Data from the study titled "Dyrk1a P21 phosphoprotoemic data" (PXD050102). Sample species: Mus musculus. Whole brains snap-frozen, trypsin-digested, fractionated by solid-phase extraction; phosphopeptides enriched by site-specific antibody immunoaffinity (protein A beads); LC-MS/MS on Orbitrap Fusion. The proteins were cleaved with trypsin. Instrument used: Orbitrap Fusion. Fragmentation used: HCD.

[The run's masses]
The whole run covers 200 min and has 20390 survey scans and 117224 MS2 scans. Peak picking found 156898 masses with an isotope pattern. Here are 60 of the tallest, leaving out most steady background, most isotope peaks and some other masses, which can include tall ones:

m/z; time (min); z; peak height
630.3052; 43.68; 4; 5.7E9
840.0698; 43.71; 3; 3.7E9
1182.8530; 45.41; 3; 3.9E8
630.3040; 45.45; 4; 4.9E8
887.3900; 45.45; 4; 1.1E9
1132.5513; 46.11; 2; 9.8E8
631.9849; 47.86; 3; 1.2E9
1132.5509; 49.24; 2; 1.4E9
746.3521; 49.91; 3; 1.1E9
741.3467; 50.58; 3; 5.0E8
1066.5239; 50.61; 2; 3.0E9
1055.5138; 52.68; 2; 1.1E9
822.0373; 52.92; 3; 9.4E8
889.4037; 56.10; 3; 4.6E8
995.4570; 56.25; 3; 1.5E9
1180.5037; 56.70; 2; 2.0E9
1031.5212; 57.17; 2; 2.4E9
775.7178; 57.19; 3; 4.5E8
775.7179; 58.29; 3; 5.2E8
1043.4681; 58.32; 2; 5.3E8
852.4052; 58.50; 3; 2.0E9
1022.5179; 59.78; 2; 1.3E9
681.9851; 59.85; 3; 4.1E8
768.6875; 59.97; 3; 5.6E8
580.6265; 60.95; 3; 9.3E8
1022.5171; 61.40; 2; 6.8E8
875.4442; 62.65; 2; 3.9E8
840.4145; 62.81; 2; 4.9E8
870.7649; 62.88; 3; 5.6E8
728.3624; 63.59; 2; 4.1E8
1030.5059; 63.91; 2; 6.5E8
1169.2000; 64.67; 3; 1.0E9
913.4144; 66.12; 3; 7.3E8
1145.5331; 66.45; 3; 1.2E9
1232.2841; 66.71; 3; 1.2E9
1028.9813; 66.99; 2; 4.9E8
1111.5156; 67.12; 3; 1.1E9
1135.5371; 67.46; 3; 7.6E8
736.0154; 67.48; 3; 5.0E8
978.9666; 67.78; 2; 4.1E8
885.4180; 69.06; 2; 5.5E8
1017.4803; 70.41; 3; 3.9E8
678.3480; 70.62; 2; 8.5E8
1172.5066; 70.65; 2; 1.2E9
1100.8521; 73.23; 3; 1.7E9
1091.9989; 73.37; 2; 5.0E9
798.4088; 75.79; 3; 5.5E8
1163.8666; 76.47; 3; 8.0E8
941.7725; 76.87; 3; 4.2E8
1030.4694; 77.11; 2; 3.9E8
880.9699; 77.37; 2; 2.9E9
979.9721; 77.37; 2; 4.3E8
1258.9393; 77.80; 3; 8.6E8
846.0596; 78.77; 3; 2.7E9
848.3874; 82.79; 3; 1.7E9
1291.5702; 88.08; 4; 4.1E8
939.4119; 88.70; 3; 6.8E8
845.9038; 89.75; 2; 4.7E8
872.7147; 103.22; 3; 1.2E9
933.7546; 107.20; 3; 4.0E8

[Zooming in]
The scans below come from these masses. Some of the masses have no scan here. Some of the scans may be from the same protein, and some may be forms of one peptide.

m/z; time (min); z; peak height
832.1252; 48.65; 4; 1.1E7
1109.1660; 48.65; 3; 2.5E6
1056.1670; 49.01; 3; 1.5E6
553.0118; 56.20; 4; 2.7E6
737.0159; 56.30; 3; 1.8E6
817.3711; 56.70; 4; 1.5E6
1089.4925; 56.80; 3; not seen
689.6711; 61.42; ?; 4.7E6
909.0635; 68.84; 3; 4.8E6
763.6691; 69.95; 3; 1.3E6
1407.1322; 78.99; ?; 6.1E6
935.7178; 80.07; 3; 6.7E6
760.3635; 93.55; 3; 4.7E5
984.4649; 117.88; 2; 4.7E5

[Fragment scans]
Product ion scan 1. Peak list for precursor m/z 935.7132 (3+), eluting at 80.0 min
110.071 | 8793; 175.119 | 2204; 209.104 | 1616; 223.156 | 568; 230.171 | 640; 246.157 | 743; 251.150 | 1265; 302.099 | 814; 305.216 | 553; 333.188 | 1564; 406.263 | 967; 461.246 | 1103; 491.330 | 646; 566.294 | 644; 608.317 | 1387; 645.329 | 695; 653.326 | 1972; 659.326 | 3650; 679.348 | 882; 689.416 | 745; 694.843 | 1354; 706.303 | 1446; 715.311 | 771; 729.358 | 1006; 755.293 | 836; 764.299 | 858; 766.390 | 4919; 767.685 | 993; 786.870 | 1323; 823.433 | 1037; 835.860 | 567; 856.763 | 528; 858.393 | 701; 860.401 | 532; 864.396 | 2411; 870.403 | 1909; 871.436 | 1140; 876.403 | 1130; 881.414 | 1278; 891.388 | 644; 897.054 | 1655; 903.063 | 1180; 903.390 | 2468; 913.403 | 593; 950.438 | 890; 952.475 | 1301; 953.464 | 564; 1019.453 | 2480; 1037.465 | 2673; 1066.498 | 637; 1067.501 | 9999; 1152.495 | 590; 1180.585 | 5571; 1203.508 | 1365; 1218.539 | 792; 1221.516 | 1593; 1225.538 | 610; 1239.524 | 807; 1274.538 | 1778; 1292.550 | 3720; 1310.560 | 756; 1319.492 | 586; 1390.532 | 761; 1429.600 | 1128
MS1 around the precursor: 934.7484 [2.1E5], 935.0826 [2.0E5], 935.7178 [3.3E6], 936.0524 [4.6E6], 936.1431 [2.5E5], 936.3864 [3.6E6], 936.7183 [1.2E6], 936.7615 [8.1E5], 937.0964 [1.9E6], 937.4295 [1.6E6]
Peaks accounted for: 175.119 y1 +R, 246.157 y2 +A, 333.188 y3 +S, 461.246 y4 +Q, 608.317 y5 +F, 679.348 y6 +A, 766.390 y7 +S, 881.414 y8 +D, 406.263 b1 +[+304.2071]-T, 566.294 b2 +C[+57.0215], 653.326 b3 +S, 823.433 b5 +LG, 952.475 b6 +E, 1067.501 b7 +D, 1180.585 b8 +I, 659.326 b9 2+ +H, 694.843 b10 2+ +A, 835.860 b12 2+ +S[+79.9663]D, 950.438 y9-H3PO4, 1037.465 y10-H3PO4, 1152.495 y11-H3PO4, 1319.492 y12-H3PO4, 1390.532 y13-H3PO4, 764.299 y14-H3PO4 2+, 729.358 b11-H3PO4 2+, 786.870 b12-H3PO4 2+, 903.063 precursor-H3PO4 3+, 209.104 int HA, 223.156 int IH-CO, 251.150 int IH, 302.099 int GED, 110.071 imm(H), 305.216 intact tag, 903.390 precursor-H3PO4 3+ isotope
Putative peptide: [+304.2071]-TC[+57.0215]SLGEDIHAS[+79.9663]DSS[+79.9663]DSAFQSAR, probability 90%; or [+304.2071]-TC[+57.0215]SLGEDIHAS[+79.9663]DS[+79.9663]SDSAFQSAR, probability 10%
Localization is not certain.

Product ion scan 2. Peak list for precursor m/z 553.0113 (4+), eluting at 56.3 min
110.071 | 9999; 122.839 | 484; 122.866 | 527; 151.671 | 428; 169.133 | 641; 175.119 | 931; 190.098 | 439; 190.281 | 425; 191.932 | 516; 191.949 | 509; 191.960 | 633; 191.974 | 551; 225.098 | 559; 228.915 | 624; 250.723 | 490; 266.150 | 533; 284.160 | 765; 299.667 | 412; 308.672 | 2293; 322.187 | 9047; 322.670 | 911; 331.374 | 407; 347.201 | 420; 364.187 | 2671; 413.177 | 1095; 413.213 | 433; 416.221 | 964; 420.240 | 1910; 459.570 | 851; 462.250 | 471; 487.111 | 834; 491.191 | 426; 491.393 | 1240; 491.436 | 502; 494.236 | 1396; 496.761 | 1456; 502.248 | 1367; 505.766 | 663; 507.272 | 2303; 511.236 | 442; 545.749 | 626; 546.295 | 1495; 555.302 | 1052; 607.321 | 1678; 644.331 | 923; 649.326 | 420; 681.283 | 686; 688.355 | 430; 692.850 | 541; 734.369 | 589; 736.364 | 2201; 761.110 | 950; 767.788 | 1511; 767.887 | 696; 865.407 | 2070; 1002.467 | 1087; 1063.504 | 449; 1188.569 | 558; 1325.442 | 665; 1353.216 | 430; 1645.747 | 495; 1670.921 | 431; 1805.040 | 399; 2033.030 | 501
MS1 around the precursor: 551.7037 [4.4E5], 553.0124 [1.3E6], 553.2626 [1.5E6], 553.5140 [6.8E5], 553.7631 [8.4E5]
Peaks accounted for: 175.119 y1 +R, 322.187 y2 +F, 494.236 y4 +GD, 607.321 y5 +I, 736.364 y6 +E, 865.407 y7 +E, 1002.467 y8 +H, 1188.569 y10 +SV, 692.850 y12 2+ +PV, 420.240 b1 +[+304.2071]-D, 507.272 b2 +S, 644.331 b3 +H, 322.670 b3 2+, 413.177 b4 2+ +T[+79.9663], 511.236 b6 2+ +PV, 734.369 y13-H3PO4 2+, 364.187 b4-H3PO4 2+, 462.250 b6-H3PO4 2+, 505.766 b7-H3PO4 2+, 545.749 b7-H2O 2+, 555.302 b8-H3PO4 2+, 688.355 b10-H3PO4 2+, 225.098 int SH, 266.150 int PVS-H2O, 284.160 int PVS, 649.326 int PVSVHE, 110.071 imm(H)
Putative peptide: [+304.2071]-DSHT[+79.9663]PVSVHEEIGDFR, probability 99%

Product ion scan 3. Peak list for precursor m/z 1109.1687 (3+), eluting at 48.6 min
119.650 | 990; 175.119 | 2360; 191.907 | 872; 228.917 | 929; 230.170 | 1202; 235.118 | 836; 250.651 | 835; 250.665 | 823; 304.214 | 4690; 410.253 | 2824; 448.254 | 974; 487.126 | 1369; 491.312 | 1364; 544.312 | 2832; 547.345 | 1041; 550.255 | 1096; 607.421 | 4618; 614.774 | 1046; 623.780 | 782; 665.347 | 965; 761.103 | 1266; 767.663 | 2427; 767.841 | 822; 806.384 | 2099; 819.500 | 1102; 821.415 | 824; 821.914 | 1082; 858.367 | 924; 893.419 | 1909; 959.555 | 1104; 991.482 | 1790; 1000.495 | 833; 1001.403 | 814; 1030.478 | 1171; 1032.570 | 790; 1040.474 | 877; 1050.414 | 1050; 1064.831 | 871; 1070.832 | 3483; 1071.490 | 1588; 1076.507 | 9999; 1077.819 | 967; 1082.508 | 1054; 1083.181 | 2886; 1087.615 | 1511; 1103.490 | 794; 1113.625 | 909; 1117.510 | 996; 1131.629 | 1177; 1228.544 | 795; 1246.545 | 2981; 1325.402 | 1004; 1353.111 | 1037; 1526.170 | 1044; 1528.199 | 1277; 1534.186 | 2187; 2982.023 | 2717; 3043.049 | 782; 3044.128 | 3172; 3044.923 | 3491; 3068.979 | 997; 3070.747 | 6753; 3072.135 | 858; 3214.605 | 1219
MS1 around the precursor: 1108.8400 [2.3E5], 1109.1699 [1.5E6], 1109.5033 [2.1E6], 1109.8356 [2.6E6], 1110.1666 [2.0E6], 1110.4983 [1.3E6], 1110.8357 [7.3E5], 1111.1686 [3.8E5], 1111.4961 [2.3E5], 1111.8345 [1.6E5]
Peaks accounted for: 175.119 y1 +R, 607.421 y2 +K[+304.2071], 304.214 y2 2+, 819.500 y4 +PD, 410.253 y4 2+, 1040.474 y14 2+, 806.384 b4, 893.419 b5 +S, 1030.478 b6 +H, 1117.510 b7 +S, 1246.545 b8 +E, 623.780 b8 2+, 858.367 b12 2+, 959.555 y6-H3PO4, 1087.615 y7-H3PO4, 544.312 y7-H3PO4 2+, 821.415 y11-H3PO4 2+, 991.482 y14-H3PO4 2+, 550.255 b7-H2O 2+, 1228.544 b8-H2O, 614.774 b8-H2O 2+, 1076.507 precursor-H3PO4 3+, 1103.490 precursor-NH3 3+, 821.914 y11-H3PO4 2+ isotope
Putative peptide: [+304.2071]-ENEESHSEPQDEFYDQAS[+79.9663]PDK[+304.2071]R, probability 99%

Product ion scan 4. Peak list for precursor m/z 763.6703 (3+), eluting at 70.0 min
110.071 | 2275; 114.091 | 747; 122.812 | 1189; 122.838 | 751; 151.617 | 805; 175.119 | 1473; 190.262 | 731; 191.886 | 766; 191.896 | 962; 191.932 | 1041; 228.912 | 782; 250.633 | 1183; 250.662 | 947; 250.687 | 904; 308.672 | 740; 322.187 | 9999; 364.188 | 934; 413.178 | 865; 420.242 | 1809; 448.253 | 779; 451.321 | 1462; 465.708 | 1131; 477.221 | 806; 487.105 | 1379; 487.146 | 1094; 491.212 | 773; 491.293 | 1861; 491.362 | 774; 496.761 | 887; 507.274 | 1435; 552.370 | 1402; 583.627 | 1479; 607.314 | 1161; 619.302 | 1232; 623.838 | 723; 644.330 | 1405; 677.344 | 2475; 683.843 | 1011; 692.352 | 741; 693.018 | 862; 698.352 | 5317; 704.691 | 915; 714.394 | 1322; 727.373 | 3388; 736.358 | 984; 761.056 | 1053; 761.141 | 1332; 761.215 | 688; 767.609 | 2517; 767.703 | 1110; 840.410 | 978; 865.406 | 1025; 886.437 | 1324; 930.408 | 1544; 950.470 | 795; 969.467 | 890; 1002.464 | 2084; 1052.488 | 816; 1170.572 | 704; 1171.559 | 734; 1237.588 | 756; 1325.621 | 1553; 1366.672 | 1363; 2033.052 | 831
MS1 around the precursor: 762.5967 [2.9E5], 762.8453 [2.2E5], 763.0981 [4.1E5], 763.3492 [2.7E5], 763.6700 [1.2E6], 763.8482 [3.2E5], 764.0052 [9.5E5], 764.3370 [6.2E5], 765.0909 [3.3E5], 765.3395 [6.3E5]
Relative to scan 2, this peptide measures about 79.97 Da heavier. Recurring here: that scan's b3, b4 2+, y1, y2, y5, y6, y7 and y8.
Peaks accounted for: 175.119 y1 +R, 322.187 y2 +F, 607.314 y5 +IGD, 736.358 y6 +E, 865.406 y7 +E, 1002.464 y8 +H, 420.242 b1 +[+304.2071]-D, 507.274 b2 +S, 644.330 b3 +H, 413.178 b4 2+ +T[+79.9663], 1366.672 y12-H3PO4, 683.843 y12-H3PO4 2+, 727.373 b4-H3PO4, 364.188 b4-H3PO4 2+, 110.071 imm(H)
Putative peptide: [+304.2071]-DSHT[+79.9663]PVS[+79.9663]VHEEIGDFR, probability 99%

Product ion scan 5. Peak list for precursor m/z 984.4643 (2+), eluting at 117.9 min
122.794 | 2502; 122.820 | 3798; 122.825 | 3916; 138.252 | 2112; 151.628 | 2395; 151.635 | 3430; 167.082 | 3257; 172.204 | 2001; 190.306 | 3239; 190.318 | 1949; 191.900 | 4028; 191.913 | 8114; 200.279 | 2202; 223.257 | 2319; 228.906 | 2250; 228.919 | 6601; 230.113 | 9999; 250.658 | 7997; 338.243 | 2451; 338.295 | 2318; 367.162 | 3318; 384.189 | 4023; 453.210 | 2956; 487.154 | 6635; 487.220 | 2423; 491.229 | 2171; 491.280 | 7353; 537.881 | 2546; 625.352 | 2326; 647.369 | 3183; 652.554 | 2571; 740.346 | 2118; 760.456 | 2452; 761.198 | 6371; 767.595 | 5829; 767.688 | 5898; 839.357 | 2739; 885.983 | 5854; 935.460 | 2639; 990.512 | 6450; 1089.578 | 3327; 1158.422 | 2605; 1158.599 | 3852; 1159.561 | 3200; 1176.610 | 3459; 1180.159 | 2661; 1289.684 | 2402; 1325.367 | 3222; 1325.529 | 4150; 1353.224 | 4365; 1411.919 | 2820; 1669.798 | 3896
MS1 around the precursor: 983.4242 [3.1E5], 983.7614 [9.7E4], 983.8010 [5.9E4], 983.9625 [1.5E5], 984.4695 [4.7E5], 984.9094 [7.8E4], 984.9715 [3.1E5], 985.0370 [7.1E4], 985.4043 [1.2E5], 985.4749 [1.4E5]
Peaks accounted for: 230.113 y2 +PN, 384.189 y4 +PG, 647.369 b3 +[+304.2071]-DQV, 760.456 b4 +L, 990.512 b6 +DD, 1089.578 b7 +V, 1176.610 b8 +S, 1289.684 b9 +I, 367.162 y4-NH3, 453.210 y5-H3PO4, 1158.599 b8-H2O
Putative peptide: [+304.2071]-DQVLDDVSIQS[+79.9663]PGPN, probability 99%

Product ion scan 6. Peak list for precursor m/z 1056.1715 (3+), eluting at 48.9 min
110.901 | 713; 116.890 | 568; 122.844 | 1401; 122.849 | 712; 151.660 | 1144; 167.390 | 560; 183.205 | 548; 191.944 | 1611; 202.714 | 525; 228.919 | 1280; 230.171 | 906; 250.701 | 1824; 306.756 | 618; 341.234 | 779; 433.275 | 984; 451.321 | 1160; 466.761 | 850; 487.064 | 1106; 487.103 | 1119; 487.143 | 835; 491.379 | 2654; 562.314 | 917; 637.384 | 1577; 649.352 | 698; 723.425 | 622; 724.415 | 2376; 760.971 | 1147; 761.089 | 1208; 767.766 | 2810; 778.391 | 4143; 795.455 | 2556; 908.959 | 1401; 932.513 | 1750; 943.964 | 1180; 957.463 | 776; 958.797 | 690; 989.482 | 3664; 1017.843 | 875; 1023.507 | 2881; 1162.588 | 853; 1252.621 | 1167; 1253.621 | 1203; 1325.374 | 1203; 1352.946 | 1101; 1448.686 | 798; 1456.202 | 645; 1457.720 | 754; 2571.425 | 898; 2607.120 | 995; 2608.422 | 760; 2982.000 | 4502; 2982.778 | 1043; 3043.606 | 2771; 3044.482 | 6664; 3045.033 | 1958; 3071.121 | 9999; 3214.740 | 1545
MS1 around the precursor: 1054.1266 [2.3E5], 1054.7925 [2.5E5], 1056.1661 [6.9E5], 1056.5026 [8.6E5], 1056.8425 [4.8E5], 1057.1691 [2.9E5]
Peaks accounted for: 451.321 y1 +K[+304.2071], 637.384 y3 +GE, 724.415 y4 +S, 795.455 y5 +A, 932.513 y6 +H, 466.761 y6 2+, 1162.588 y8 +ET, 908.959 y15 2+, 433.275 b1 +[+304.2071]-Q, 562.314 b2 +E, 649.352 b3 +S, 778.391 b4 +E, 989.482 b7 +PGG, 1252.621 b10-H3PO4, 1023.507 precursor-H3PO4 3+, 1253.621 b10-H3PO4 isotope
Putative peptide: [+304.2071]-QESEPGGPPS[+79.9663]PGAATQEETHASGEK[+304.2071], probability 99%

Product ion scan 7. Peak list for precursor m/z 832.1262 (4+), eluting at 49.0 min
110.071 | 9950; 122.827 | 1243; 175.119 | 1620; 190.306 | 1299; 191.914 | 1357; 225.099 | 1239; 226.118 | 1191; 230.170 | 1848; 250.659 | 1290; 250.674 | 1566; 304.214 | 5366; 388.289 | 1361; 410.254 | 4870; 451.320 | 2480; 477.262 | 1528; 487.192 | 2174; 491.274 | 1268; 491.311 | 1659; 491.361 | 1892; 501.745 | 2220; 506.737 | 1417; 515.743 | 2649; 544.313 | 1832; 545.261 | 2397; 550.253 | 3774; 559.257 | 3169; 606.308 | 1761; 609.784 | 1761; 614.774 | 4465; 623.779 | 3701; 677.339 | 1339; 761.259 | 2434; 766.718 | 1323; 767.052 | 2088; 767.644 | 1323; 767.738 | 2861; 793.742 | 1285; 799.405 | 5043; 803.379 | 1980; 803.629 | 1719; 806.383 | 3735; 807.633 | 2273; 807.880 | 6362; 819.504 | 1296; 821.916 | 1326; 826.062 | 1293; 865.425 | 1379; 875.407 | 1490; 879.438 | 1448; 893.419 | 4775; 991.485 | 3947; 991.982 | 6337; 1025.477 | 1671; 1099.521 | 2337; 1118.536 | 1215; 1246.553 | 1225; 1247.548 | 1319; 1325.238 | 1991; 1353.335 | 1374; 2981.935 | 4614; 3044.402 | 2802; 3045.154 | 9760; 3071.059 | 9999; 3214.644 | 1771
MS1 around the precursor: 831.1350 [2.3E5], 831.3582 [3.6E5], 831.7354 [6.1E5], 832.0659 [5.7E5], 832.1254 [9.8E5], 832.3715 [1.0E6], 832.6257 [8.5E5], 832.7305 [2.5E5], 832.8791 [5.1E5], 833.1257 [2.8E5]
Same neutral mass as scan 3, in a different charge state and at about the same time. Shared peaks include scan 3's b4, b5, b8, b8 2+, y1, y2 2+, y4 and y4 2+.
Peaks accounted for: 175.119 y1 +R, 304.214 y2 2+ +K[+304.2071], 819.504 y4 +PD, 410.254 y4 2+, 677.339 b3 +[+304.2071]-ENE, 806.383 b4 +E, 893.419 b5 +S, 515.743 b6 2+ +H, 559.257 b7 2+ +S, 1246.553 b8 +E, 623.779 b8 2+, 544.313 y7-H3PO4 2+, 991.485 y14-H3PO4 2+, 1099.521 y16-H3PO4 2+, 875.407 b5-H2O, 506.737 b6-H2O 2+, 550.253 b7-H2O 2+, 614.774 b8-H2O 2+, 865.425 a5, 807.633 precursor-H3PO4 4+, 110.071 imm(H), 807.880 precursor-H3PO4 4+ isotope, 991.982 y14-H3PO4 2+ isotope, 1247.548 b8 isotope
Putative peptide: [+304.2071]-ENEESHSEPQDEFYDQAS[+79.9663]PDK[+304.2071]R, probability 90%

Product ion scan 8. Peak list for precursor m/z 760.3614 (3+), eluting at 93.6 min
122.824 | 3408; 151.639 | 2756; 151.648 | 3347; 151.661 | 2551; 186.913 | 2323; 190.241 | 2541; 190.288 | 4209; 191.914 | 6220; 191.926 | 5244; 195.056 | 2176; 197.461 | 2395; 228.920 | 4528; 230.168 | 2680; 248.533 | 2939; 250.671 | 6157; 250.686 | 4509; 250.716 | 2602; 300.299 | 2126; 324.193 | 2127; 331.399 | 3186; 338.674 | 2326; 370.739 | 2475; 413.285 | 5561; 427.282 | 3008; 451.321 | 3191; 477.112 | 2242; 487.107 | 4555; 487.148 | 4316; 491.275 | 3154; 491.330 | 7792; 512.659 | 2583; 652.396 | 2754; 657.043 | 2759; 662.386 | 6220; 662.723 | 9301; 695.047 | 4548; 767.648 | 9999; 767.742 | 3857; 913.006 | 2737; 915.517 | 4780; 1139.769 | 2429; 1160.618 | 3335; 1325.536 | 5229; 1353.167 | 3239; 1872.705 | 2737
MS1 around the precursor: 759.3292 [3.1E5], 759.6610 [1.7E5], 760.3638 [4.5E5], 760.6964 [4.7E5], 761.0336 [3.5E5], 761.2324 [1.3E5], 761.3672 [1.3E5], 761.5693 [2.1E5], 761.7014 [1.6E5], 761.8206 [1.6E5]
Peaks accounted for: none
Putative peptide: no confident match

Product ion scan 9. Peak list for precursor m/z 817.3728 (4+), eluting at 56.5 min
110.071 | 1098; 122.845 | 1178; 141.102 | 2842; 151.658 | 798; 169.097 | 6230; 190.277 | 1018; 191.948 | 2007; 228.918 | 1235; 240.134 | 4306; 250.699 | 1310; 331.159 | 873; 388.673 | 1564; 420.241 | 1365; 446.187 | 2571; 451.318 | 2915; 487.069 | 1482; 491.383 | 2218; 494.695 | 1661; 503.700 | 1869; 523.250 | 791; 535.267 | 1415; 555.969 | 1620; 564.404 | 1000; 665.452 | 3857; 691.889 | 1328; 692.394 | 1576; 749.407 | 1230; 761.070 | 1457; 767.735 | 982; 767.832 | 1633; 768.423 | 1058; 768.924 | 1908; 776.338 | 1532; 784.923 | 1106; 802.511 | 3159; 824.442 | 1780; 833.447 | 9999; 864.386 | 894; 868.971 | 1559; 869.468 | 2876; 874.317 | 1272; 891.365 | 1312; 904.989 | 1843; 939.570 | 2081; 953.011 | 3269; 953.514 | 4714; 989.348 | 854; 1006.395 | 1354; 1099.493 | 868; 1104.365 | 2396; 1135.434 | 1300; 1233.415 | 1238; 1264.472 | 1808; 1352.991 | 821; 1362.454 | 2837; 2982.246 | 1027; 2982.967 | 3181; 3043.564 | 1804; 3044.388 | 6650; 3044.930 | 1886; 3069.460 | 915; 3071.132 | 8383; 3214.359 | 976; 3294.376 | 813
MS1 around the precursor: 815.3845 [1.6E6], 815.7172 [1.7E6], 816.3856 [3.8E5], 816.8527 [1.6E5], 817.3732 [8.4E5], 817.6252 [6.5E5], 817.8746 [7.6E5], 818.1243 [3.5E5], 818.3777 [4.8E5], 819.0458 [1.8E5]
Peaks accounted for: 451.318 y1 +K[+304.2071], 564.404 y2 +L, 665.452 y3 +T, 802.511 y4 +H, 939.570 y5 +H, 691.889 y9 2+, 749.407 y10 2+ +D, 784.923 y11 2+ +A, 833.447 y12 2+ +P, 555.969 y12 3+, 868.971 y13 2+ +A, 953.011 y15 2+ +PA, 420.241 b1 +[+304.2071]-D, 535.267 b2 +D, 874.317 b5 +S[+79.9663]GD, 989.348 b6 +D, 1104.365 b7 +D, 1233.415 b8 +E, 1362.454 b9 +E, 824.442 y12-H2O 2+, 776.338 b5-H3PO4, 891.365 b6-H3PO4, 1006.395 b7-H3PO4, 1135.434 b8-H3PO4, 1264.472 b9-H3PO4, 141.102 int PA-CO, 169.097 int PA, 240.134 int PAA, 523.250 int PAAPAD, 110.071 imm(H), 692.394 y9 2+ isotope, 869.468 y13 2+ isotope, 953.514 y15 2+ isotope
Putative peptide: [+304.2071]-DDS[+79.9663]GDDDEEPAAPADNSELHHTLK[+304.2071], probability 99%

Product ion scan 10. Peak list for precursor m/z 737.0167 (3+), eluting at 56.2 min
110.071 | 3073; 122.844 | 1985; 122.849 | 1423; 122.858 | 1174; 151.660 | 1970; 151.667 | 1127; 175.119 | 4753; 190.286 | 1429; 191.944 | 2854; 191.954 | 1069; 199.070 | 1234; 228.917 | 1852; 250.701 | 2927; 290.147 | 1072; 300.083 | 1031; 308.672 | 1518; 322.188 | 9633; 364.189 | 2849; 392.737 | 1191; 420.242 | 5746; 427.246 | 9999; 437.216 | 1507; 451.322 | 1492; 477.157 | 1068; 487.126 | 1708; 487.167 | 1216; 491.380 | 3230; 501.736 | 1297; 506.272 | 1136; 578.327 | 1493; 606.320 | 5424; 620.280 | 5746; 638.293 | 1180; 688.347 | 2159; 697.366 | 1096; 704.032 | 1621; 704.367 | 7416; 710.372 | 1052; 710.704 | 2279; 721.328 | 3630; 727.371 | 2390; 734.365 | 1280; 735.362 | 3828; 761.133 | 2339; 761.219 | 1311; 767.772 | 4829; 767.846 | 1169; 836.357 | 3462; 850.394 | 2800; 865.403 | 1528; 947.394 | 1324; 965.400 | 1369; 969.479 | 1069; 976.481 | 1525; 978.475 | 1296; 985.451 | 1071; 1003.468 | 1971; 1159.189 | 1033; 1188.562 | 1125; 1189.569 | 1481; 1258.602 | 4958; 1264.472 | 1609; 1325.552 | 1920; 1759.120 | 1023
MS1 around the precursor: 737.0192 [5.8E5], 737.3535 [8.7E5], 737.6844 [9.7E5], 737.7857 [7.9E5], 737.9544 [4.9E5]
Same neutral mass as scan 2, in a different charge state and at about the same time. Recurring here: that scan's b1, y1, y2, y7 and y10.
Peaks accounted for: 175.119 y1 +R, 322.188 y2 +F, 437.216 y3 +D, 865.403 y7, 501.736 y8 2+ +H, 1188.562 y10 +SV, 420.242 b1 +[+304.2071]-D, 734.365 y13-H3PO4 2+, 727.371 b4-H3PO4, 364.189 b4-H3PO4 2+, 1003.468 b6-H2O, 1189.569 b8-H2O, 688.347 b10-H3PO4 2+, 110.071 imm(H)
Putative peptide: [+304.2071]-DSHT[+79.9663]PVSVHEEIGDFR, probability 95%

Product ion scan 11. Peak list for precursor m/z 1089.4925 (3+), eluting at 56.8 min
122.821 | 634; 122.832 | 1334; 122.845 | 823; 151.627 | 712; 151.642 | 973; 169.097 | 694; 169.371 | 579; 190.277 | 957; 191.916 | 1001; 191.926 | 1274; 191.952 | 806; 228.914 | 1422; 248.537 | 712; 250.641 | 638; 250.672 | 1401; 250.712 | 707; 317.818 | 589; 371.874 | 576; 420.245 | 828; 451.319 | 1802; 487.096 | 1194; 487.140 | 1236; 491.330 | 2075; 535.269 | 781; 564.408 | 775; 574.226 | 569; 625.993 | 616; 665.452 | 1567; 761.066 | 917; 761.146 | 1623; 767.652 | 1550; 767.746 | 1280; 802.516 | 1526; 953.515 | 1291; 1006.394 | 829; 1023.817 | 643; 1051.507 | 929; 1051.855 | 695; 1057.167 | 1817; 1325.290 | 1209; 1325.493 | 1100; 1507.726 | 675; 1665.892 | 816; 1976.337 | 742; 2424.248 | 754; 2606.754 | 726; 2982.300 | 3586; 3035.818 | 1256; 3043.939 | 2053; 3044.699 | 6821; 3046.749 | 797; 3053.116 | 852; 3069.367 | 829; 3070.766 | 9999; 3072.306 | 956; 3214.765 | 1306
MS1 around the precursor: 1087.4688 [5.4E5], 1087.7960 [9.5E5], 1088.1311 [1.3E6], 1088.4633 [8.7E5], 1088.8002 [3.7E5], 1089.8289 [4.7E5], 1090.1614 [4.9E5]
Same neutral mass as scan 9, at another charge and at about the same time. Recurring here: that scan's b1, b2, y1, y2, y3 and y4.
Peaks accounted for: 451.319 y1 +K[+304.2071], 564.408 y2 +L, 665.452 y3 +T, 802.516 y4 +H, 1665.892 y12, 420.245 b1 +[+304.2071]-D, 535.269 b2 +D, 1006.394 b7-H3PO4
Putative peptide: [+304.2071]-DDS[+79.9663]GDDDEEPAAPADNSELHHTLK[+304.2071], probability 90%

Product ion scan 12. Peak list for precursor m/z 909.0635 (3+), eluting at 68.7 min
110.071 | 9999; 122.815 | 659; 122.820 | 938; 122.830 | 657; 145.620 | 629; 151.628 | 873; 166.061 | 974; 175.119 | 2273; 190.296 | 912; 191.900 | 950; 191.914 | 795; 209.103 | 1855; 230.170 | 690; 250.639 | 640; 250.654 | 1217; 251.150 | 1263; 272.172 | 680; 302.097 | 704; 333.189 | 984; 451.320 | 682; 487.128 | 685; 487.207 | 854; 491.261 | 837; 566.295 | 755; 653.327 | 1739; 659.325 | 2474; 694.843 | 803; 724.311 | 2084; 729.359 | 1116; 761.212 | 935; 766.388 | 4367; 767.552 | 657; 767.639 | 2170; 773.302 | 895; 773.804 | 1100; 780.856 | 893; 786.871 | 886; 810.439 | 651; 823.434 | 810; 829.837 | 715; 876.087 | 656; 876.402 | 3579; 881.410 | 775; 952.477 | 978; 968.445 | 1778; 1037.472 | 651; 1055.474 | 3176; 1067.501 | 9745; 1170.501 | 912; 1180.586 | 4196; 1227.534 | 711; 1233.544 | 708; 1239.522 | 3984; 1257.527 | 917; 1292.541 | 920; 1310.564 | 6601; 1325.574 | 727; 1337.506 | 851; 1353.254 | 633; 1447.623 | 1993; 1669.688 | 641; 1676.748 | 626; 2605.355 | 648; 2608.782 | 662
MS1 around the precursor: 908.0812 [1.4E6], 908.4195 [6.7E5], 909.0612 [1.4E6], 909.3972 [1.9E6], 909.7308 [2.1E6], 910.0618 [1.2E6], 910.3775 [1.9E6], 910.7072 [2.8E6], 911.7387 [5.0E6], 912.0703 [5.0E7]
Compared with scan 1, the neutral mass is about 79.95 Da lighter. The peaks in common include that scan's b7, b8, b9 2+, b10 2+, y1, y3, y7 and y8.
Peaks accounted for: 175.119 y1 +R, 333.189 y3 +SA, 766.388 y7, 881.410 y8 +D, 968.445 y9 +S, 1055.474 y10 +S, 1170.501 y11 +D, 1337.506 y12 +S[+79.9663], 773.302 y14 2+ +HA, 829.837 y15 2+ +I, 566.295 b2 +[+304.2071]-TC[+57.0215], 653.327 b3 +S, 823.434 b5 +LG, 952.477 b6 +E, 1067.501 b7 +D, 1180.586 b8 +I, 659.325 b9 2+ +H, 694.843 b10 2+ +A, 1037.472 y10-H2O, 1239.522 y12-H3PO4, 1310.564 y13-H3PO4, 1447.623 y14-H3PO4, 724.311 y14-H3PO4 2+, 780.856 y15-H3PO4 2+, 729.359 b11-H3PO4 2+, 786.871 b12-H3PO4 2+, 876.402 precursor-H3PO4 3+, 209.103 int HA, 251.150 int IH, 302.097 int GED, 110.071 imm(H), 773.804 y14 2+ isotope
Putative peptide: [+304.2071]-TC[+57.0215]SLGEDIHAS[+79.9663]DSSDSAFQSAR, probability 99%

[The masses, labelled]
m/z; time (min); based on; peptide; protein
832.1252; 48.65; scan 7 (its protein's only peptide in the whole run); [+304.2071]-ENEESHSEPQDEFYDQAS[+79.9663]PDK[+304.2071]R; Pcdh9 (rests on one peptide)
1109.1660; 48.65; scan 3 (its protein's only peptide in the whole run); [+304.2071]-ENEESHSEPQDEFYDQAS[+79.9663]PDK[+304.2071]R; Pcdh9 (rests on one peptide)
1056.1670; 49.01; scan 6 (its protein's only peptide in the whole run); [+304.2071]-QESEPGGPPS[+79.9663]PGAATQEETHASGEK[+304.2071]; Dclk3 (rests on one peptide)
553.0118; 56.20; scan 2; [+304.2071]-DSHT[+79.9663]PVSVHEEIGDFR; Bptf
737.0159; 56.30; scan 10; [+304.2071]-DSHT[+79.9663]PVSVHEEIGDFR; Bptf
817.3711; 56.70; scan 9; [+304.2071]-DDS[+79.9663]GDDDEEPAAPADNSELHHTLK[+304.2071]; Osbp2
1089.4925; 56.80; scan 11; [+304.2071]-DDS[+79.9663]GDDDEEPAAPADNSELHHTLK[+304.2071]; Osbp2
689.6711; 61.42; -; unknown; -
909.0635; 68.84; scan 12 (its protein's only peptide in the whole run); [+304.2071]-TC[+57.0215]SLGEDIHAS[+79.9663]DSSDSAFQSAR; Prickle1 (rests on one peptide)
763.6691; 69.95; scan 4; [+304.2071]-DSHT[+79.9663]PVS[+79.9663]VHEEIGDFR; Bptf
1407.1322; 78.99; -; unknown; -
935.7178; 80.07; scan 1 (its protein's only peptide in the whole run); [+304.2071]-TC[+57.0215]SLGEDIHAS[+79.9663]DSS[+79.9663]DSAFQSAR (site uncertain); Prickle1 (rests on one peptide)
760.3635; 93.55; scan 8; unknown; -
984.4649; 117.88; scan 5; [+304.2071]-DQVLDDVSIQS[+79.9663]PGPN; Bptf

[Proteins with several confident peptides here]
- Scans 2, 4, 5 and 10: 2 peptides of Bromodomain PHD finger transcription factor (Bptf, A2A654). These scans cover residues 749-764 and 1292-1306 of its 3036 residues.